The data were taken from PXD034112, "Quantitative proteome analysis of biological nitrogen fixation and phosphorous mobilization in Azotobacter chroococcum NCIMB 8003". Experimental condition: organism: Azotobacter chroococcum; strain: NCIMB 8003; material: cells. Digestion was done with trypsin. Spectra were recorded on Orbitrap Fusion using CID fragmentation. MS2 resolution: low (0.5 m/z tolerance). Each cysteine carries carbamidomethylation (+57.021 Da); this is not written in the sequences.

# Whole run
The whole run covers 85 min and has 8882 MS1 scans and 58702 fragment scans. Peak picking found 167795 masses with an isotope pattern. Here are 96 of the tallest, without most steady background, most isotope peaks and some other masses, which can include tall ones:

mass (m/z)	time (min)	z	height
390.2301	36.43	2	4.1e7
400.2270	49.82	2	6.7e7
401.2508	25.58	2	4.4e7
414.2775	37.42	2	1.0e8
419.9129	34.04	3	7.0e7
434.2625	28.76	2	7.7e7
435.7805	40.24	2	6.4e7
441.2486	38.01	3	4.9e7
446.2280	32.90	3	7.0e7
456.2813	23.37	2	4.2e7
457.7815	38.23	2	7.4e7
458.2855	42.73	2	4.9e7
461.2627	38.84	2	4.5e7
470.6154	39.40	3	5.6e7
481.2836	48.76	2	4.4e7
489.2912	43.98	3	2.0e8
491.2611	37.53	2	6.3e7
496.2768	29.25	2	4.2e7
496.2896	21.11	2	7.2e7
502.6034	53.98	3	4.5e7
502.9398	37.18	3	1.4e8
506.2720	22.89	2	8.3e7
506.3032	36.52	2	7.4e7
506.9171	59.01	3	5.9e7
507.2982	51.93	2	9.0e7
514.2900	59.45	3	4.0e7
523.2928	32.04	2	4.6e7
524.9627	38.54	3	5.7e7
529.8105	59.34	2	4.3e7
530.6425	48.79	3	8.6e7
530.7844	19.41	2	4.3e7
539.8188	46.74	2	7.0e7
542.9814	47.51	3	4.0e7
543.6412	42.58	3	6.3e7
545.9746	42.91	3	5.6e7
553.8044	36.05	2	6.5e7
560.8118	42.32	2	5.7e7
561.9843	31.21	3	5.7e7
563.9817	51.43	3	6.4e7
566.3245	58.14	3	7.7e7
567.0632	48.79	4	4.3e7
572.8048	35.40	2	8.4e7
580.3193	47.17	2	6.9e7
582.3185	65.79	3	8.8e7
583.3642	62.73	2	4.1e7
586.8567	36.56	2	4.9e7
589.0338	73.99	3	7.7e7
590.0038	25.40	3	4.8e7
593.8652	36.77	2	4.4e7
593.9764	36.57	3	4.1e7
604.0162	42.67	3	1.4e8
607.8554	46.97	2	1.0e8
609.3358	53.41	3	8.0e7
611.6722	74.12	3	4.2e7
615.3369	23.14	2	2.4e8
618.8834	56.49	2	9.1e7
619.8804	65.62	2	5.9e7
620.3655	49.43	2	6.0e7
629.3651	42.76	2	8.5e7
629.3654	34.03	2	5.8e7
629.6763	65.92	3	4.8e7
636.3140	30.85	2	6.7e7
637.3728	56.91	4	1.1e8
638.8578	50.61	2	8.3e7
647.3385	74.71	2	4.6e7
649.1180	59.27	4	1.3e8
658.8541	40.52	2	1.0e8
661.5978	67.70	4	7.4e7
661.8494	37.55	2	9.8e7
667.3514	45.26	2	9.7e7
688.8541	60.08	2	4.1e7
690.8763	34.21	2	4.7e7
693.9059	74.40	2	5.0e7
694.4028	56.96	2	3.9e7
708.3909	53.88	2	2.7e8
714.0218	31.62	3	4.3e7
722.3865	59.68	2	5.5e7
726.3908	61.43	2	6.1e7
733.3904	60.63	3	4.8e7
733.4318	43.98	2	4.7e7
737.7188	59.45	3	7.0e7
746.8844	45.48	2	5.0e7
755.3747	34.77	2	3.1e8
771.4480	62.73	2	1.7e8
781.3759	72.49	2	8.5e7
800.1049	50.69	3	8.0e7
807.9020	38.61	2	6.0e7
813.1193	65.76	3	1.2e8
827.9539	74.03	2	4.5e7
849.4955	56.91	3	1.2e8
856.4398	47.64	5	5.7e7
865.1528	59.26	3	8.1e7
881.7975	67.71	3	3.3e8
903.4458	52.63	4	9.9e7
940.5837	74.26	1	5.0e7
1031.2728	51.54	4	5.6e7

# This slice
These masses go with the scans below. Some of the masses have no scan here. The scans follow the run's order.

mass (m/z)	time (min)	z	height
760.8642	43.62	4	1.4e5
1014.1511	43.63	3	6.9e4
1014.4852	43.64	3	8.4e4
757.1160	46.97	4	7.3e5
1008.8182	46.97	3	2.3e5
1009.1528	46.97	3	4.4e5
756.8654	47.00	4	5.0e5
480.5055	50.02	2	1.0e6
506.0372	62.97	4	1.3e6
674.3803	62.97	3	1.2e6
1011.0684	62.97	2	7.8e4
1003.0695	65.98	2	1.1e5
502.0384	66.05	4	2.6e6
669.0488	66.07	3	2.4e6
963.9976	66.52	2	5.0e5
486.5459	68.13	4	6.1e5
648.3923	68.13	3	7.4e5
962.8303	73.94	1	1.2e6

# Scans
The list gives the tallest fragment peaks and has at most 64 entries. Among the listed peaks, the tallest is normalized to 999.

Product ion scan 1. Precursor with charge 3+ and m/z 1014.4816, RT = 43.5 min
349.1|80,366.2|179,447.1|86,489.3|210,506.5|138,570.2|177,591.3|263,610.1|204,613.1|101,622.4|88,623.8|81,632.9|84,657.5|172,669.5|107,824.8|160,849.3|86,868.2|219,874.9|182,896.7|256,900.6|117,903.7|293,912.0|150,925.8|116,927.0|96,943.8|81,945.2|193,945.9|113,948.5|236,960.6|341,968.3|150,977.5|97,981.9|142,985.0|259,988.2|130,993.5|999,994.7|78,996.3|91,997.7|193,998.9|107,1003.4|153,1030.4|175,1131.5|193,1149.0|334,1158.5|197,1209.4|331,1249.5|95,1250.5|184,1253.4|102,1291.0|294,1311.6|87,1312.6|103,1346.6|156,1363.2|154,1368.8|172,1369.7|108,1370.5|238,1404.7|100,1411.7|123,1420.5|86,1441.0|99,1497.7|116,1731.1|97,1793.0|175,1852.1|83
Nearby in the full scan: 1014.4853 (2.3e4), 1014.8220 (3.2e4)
First choice: NGFM(+15.99)AAHYQAQ(+0.98)QSGQRPPSIEVYDSSR
Confidence: 25%
Other candidates: NGFM(+15.99)AAHYQAQQSGQ(+0.98)RPPSIEVYDSSR (confidence 20%); NGFM(+15.99)AAHYQAQQ(+0.98)SGQRPPSIEVYDSSR (confidence 15%); NGFM(+15.99)AAHYQ(+0.98)AQQSGQRPPSIEVYDSSR (confidence 10%)
The peaks do not settle the modification site.
Peak identities, taking the likeliest candidate: {"y3": 349.1, "y4-NH3": 447.1, "b6-NH3": 591.3, "y18^3": 669.5, "y16^2": 903.7, "b17^2": 945.9, "y17^2 or y8": 968.3, "b18-H2O^2": 985.0, "b18^2": 993.5, "y18^2": 1003.4, "y20^2": 1149.0, "b21^2": 1158.5, "y21-NH3^2": 1209.4, "y11": 1249.5, "y22^2": 1253.4, "b12-H2O": 1346.6, "b16": 1793.0}

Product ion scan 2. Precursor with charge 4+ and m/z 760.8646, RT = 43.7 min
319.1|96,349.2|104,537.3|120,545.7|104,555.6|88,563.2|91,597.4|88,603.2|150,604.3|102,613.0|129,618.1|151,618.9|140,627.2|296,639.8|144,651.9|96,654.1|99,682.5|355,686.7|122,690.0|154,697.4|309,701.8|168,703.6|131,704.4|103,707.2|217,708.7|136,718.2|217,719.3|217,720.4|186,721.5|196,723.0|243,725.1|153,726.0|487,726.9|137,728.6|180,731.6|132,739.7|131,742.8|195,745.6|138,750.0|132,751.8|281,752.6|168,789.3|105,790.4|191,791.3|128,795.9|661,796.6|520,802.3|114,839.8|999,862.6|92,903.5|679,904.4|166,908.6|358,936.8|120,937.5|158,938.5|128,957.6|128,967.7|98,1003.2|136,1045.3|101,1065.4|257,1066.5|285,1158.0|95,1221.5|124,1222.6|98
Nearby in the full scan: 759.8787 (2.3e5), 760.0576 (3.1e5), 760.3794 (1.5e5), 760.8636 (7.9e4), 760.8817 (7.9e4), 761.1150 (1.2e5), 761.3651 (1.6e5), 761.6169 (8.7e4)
First choice: NGFM(+15.99)AAHYQAQQSGQRPPSIEVYDSSR
Confidence: 99%
Peak identities: {"b3": 319.1, "y3": 349.2, "b5": 537.3, "y5": 627.2, "b12^2": 682.5, "b13^2": 726.0, "y14^2": 795.9, "y15^2": 839.8, "y16^2": 903.5, "y17^2": 967.7, "y18^2": 1003.2, "b21^2": 1158.0}

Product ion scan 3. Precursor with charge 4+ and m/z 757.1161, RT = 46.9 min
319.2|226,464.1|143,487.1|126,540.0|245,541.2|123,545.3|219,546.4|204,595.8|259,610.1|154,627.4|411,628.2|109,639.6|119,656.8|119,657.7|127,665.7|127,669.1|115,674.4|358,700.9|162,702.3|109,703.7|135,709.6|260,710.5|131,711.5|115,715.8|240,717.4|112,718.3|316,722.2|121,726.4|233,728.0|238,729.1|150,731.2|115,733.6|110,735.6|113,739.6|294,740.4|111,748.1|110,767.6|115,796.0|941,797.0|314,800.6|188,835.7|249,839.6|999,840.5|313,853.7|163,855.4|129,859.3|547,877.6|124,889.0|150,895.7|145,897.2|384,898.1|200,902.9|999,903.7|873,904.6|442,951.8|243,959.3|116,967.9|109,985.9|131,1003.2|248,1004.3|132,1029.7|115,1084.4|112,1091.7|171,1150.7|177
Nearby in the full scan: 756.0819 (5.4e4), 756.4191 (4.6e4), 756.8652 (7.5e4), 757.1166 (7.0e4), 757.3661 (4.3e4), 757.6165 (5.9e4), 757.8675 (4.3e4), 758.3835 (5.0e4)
First choice: NGFMAAHYQAQQSGQRPPSIEVYDSSR via the M+1 peak
Confidence: 55%
Other candidates: N(+0.98)GFMAAHYQAQQSGQRPPSIEVYDSSR (confidence 15%); NGFMAAHYQAQQ(+0.98)SGQRPPSIEVYDSSR (confidence 10%); NGFMAAHYQAQ(+0.98)QSGQRPPSIEVYDSSR (confidence 5%)
The 1 Da shift has two readings: isotope or deamidation.
Peak identities, taking the likeliest candidate: {"b3": 319.2, "y4": 464.1, "y5": 627.4, "y5 iso1": 628.2, "b12^2": 674.4, "y6": 726.4, "y13^2": 767.6, "y14^2": 796.0, "y22^3": 835.7, "y15^2": 839.6, "y7": 855.4, "y23^3": 859.3, "y24^3": 902.9, "y17^2": 967.9, "y18^2": 1003.2, "b10": 1091.7}

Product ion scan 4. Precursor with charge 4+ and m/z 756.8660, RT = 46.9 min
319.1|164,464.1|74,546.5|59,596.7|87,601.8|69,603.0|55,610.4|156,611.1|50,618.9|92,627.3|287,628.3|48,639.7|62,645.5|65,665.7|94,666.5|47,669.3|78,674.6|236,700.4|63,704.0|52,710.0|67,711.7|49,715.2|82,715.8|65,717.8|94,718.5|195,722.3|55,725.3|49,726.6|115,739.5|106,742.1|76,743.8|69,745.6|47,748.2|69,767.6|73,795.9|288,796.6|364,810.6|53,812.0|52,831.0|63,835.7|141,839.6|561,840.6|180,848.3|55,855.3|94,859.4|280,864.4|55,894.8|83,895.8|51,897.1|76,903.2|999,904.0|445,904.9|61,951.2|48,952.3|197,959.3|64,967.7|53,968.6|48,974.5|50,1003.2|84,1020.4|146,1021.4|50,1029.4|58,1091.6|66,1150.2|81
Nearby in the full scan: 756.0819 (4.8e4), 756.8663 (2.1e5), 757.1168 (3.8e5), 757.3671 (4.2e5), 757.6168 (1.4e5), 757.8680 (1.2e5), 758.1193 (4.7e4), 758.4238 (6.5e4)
Relative to scan 2, the neutral mass is about 15.99 Da lighter. The peaks in common include that scan's b3, y5, y14^2, y15^2 and y18^2. Shifted by that mass, divided by the ion's charge: scan 2's b12^2 to 674.6, b13^2 to 717.8, b21^2 to 1150.2.
First choice: NGFMAAHYQAQQSGQRPPSIEVYDSSR
Confidence: 99%
Peak identities: {"b3": 319.1, "y4": 464.1, "b11^2": 610.4, "y5": 627.3, "y5 iso1": 628.3, "b12^2": 674.6, "b13^2": 717.8, "y14^2": 795.9, "y22^3": 835.7, "y15^2": 839.6, "y7": 855.3, "y23^3": 859.4, "a8": 864.4, "y16^2 or y24^3": 903.2, "y18^2": 1003.2, "b9": 1020.4, "b9 iso1": 1021.4, "b10": 1091.6, "b21^2": 1150.2}

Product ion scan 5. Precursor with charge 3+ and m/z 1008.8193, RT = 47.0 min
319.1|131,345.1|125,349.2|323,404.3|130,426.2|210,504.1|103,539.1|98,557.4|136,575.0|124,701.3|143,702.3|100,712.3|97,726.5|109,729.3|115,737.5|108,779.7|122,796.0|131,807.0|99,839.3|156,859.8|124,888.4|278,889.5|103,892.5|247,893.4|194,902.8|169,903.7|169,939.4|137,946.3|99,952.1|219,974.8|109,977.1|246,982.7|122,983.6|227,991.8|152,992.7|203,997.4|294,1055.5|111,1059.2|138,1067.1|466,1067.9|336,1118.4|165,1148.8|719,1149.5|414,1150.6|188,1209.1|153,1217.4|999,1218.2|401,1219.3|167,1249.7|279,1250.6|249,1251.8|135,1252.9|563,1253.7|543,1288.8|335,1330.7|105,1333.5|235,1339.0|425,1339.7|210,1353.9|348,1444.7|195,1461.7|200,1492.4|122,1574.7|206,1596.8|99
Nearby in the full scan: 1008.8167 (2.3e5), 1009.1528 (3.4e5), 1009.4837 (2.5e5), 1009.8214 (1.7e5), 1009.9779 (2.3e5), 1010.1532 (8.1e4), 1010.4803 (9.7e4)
The same neutral mass as scan 4, in a different charge state and at about the same time. Recurring here: scan 4's b3, y14^2 and y15^2.
First choice: NGFMAAHYQAQQSGQRPPSIEVYDSSR
Confidence: 90%
Peak identities: {"b3": 319.1, "y3": 349.2, "b7-NH3": 712.3, "y6": 726.5, "b7": 729.3, "b14-H2O^2": 737.5, "y14^2": 796.0, "y15^2": 839.3, "b16^2": 888.4, "b8": 892.5, "y16^2": 903.7, "y25^3": 952.1, "y9": 1055.5, "y19^2": 1067.1, "y20^2": 1148.8, "y21^2": 1217.4, "y11": 1249.7, "y11 iso1": 1250.6, "y22^2": 1252.9, "b24^2": 1339.0, "y24^2": 1353.9}

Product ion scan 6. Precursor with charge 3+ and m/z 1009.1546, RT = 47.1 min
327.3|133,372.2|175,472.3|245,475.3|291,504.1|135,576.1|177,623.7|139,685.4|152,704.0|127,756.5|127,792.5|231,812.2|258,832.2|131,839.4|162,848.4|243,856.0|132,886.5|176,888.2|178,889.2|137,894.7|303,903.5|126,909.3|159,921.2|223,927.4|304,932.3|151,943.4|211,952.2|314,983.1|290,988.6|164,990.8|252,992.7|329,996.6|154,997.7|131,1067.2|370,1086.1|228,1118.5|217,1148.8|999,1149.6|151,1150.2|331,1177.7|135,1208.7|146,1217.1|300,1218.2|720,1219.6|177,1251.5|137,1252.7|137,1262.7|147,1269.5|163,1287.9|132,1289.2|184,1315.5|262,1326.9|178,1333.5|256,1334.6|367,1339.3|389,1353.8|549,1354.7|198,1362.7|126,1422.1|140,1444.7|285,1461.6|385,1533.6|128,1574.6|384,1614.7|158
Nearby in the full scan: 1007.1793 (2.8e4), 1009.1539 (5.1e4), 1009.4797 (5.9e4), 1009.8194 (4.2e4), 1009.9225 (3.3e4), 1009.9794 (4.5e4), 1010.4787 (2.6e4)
First choice: NGFMAAHYQAQQSGQRPPSIEVYDSSR via the M+1 peak
Confidence: 75%
Other candidates: N(+0.98)GFMAAHYQAQQSGQRPPSIEVYDSSR (confidence 15%)
The 1 Da shift has two readings: isotope or deamidation.
Peak identities, taking the likeliest candidate: {"b5-NH3": 504.1, "y15^2": 839.4, "b16^2": 888.2, "y16-H2O^2": 894.7, "y16^2": 903.5, "y25^3": 952.2, "y19^2": 1067.2, "y20^2": 1148.8, "b21^2": 1150.2, "y21^2": 1217.1, "b11": 1219.6, "y22^2": 1252.7, "y23^2": 1287.9, "y24^2": 1353.8, "y13": 1533.6}

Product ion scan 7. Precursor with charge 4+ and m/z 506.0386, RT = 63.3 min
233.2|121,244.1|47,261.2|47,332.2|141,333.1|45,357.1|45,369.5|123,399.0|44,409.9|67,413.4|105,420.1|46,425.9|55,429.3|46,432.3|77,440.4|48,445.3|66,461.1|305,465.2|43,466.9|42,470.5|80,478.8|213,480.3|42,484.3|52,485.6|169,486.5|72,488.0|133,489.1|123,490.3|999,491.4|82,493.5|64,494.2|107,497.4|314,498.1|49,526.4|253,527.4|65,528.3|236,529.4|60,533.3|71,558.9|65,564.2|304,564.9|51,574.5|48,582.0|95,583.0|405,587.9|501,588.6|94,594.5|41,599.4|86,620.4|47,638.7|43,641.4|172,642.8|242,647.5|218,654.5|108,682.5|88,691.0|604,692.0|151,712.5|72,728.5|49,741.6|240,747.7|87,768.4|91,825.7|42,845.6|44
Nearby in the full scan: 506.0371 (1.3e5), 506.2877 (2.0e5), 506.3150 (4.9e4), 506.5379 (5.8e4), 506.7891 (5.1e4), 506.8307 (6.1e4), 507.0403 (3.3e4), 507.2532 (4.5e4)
First choice: M(+15.99)IAPVLSEIAKDYEGKLK
Confidence: 99%
Peak identities: {"a2": 233.2, "b2": 261.2, "b3": 332.2, "y6^2": 369.5, "y4": 445.3, "y12^3": 461.1, "y9^2": 526.4, "b5": 528.3, "b5 iso1": 529.4, "y15^3": 564.2, "y5": 574.5, "y10^2": 583.0, "y16^3": 587.9, "b6": 641.4, "b12^2": 642.8, "y11^2": 647.5, "y12^2": 691.0, "b7": 728.5, "y13^2": 747.7, "y15^2": 845.6}

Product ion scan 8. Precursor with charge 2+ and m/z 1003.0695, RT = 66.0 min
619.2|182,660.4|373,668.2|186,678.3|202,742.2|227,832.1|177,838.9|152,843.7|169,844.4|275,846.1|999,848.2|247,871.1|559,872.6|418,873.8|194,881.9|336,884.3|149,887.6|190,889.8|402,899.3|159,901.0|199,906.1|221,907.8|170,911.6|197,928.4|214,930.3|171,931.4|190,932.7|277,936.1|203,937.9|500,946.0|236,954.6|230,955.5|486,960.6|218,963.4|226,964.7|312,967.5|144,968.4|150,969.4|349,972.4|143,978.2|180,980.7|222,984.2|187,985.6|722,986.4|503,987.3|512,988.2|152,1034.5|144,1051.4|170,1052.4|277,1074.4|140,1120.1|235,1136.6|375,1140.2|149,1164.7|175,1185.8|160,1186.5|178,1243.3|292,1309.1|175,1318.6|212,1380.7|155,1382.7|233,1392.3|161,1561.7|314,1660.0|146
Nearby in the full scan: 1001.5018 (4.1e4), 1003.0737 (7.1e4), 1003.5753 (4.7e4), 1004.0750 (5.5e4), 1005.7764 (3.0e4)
First choice: MIAPVLSEIAKDYEGKLK
Confidence: 90%
Peak identities: {"y17^2": 937.9, "b9": 954.6, "y8-NH3": 963.4, "y8": 980.7, "y9-NH3": 1034.5, "y9": 1051.4, "b11-NH3": 1136.6, "y10": 1164.7, "y12": 1380.7}

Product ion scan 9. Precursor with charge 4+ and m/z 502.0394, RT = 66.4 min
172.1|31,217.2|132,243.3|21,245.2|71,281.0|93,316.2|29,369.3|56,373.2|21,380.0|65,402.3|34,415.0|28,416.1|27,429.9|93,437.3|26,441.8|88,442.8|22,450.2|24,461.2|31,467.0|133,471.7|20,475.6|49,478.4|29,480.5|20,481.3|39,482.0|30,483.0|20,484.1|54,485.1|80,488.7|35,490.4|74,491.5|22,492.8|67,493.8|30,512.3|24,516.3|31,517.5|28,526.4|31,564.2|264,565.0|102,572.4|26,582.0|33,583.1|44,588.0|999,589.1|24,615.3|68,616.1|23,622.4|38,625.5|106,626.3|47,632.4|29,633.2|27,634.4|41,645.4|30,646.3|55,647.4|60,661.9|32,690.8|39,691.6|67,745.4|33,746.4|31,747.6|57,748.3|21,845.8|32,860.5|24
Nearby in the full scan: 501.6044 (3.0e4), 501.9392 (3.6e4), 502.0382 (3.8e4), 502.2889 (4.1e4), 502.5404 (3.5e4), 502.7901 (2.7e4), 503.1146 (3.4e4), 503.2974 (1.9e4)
Against scan 7, this peptide measures about 16.00 Da lighter. The peaks in common include scan 7's y15^3 and y16^3. Shifted by that mass: scan 7's b2 to 245.2, b3 to 316.2, b5 to 512.3.
First choice: MIAPVLSEIAKDYEGKLK
Confidence: 99%
Peak identities: {"a2": 217.2, "b2": 245.2, "b3": 316.2, "b5": 512.3, "y15^3": 564.2, "y16^3": 588.0, "b6 or y17^3": 625.5}

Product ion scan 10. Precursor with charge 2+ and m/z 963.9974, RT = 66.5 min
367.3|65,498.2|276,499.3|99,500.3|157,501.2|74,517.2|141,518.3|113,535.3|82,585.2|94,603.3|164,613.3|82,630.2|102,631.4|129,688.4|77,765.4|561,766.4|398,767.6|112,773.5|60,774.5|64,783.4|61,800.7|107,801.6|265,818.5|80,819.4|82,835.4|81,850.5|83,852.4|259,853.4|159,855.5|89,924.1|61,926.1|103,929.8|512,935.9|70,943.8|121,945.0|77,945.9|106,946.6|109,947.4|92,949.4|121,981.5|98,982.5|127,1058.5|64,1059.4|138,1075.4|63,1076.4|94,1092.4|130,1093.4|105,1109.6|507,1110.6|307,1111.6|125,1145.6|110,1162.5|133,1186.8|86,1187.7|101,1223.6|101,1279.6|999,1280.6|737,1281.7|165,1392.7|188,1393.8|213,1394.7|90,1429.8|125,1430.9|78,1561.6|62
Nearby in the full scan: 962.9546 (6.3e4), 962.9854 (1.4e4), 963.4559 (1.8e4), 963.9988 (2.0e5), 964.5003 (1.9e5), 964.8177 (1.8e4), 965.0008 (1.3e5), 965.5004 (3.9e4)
First choice: SLGNYIGIQESPGIMYGK
Confidence: 99%
Peak identities: {"y3": 367.3, "y4": 498.2, "y4 iso1": 499.3, "b5-H2O": 517.2, "b5": 535.3, "b6-H2O": 630.2, "b6-NH3 or y12-H2O^2": 631.4, "b7-NH3": 688.4, "y7": 765.4, "b8": 818.5, "y8-NH3 or y15^2": 835.4, "y8": 852.4, "y8 iso1": 853.4, "b9": 946.6, "y9": 981.5, "b10-NH3": 1058.5, "b10": 1075.4, "y10": 1109.6, "y10 iso1": 1110.6, "b11": 1162.5, "y12": 1279.6, "y12 iso1": 1280.6, "y13": 1392.7, "b14": 1429.8, "b14 iso1": 1430.9}

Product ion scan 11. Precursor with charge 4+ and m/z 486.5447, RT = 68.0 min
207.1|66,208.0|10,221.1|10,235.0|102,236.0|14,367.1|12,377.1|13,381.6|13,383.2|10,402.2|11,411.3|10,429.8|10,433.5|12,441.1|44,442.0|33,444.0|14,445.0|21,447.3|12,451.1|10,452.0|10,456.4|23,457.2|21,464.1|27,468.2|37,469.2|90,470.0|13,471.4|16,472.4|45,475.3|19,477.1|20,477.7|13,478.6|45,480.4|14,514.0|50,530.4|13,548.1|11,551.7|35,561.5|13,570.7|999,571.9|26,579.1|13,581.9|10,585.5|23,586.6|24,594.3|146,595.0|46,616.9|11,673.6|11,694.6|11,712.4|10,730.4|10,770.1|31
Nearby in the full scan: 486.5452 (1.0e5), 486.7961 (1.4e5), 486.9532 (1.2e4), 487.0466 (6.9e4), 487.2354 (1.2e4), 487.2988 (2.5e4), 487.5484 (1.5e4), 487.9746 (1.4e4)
First choice: YAGIGDIIKVTVKEAIPR
Confidence: 90%
Peak identities: {"a2": 207.1, "b2": 235.0, "y4": 456.4, "y16^3 or y10^2": 570.7, "y5": 585.5, "y17^3": 594.3, "y14^2": 770.1}

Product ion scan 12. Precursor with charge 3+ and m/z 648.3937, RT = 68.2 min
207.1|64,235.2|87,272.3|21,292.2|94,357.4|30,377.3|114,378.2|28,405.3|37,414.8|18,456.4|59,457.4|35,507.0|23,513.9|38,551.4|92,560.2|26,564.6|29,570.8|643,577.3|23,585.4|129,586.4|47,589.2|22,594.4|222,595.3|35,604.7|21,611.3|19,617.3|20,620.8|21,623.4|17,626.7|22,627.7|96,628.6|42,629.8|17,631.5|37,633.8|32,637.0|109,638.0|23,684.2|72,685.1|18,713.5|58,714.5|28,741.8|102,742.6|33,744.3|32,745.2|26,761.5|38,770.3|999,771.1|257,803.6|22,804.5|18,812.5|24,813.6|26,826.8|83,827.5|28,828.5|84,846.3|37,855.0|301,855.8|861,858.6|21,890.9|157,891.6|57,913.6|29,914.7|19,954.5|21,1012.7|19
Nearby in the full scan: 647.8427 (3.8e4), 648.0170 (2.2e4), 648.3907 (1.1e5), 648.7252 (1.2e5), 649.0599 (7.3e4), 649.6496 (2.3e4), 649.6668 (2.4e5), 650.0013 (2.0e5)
Same neutral mass as scan 11, in a different charge state and at about the same time. The peaks in common include that scan's b2, y4, y5, y14^2 and y17^3.
First choice: YAGIGDIIKVTVKEAIPR
Confidence: 99%
Peak identities: {"a2": 207.1, "b2": 235.2, "y2": 272.3, "b3": 292.2, "a4": 377.3, "b4": 405.3, "y4": 456.4, "y15^3": 551.4, "y10^2 or y16^3": 570.8, "b6": 577.3, "y5": 585.4, "y5 iso1": 586.4, "y17^3": 594.4, "y11^2": 627.7, "y12^2": 684.2, "y6": 713.5, "y6 iso1": 714.5, "y13^2": 741.8, "y14^2": 770.3, "b8": 803.6, "y7": 812.5, "y15^2": 826.8, "y16^2": 855.0, "y17^2": 890.9}

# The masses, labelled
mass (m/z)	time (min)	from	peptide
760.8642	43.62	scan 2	NGFM(+15.99)AAHYQAQQSGQRPPSIEVYDSSR
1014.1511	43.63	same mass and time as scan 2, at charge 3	NGFM(+15.99)AAHYQAQQSGQRPPSIEVYDSSR
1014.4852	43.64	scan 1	NGFM(+15.99)AAHYQAQ(+0.98)QSGQRPPSIEVYDSSR (only a guess)
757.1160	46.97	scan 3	NGFMAAHYQAQQSGQRPPSIEVYDSSR via the M+1 peak (uncertain)
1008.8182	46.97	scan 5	NGFMAAHYQAQQSGQRPPSIEVYDSSR
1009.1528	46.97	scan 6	NGFMAAHYQAQQSGQRPPSIEVYDSSR via the M+1 peak (uncertain)
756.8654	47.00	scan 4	NGFMAAHYQAQQSGQRPPSIEVYDSSR
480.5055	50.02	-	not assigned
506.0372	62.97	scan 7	M(+15.99)IAPVLSEIAKDYEGKLK
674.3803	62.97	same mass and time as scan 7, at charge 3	M(+15.99)IAPVLSEIAKDYEGKLK
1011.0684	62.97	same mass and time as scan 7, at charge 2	M(+15.99)IAPVLSEIAKDYEGKLK
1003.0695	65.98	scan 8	MIAPVLSEIAKDYEGKLK
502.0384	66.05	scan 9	MIAPVLSEIAKDYEGKLK
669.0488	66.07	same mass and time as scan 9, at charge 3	MIAPVLSEIAKDYEGKLK
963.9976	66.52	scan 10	SLGNYIGIQESPGIMYGK
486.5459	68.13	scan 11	YAGIGDIIKVTVKEAIPR
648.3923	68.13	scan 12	YAGIGDIIKVTVKEAIPR
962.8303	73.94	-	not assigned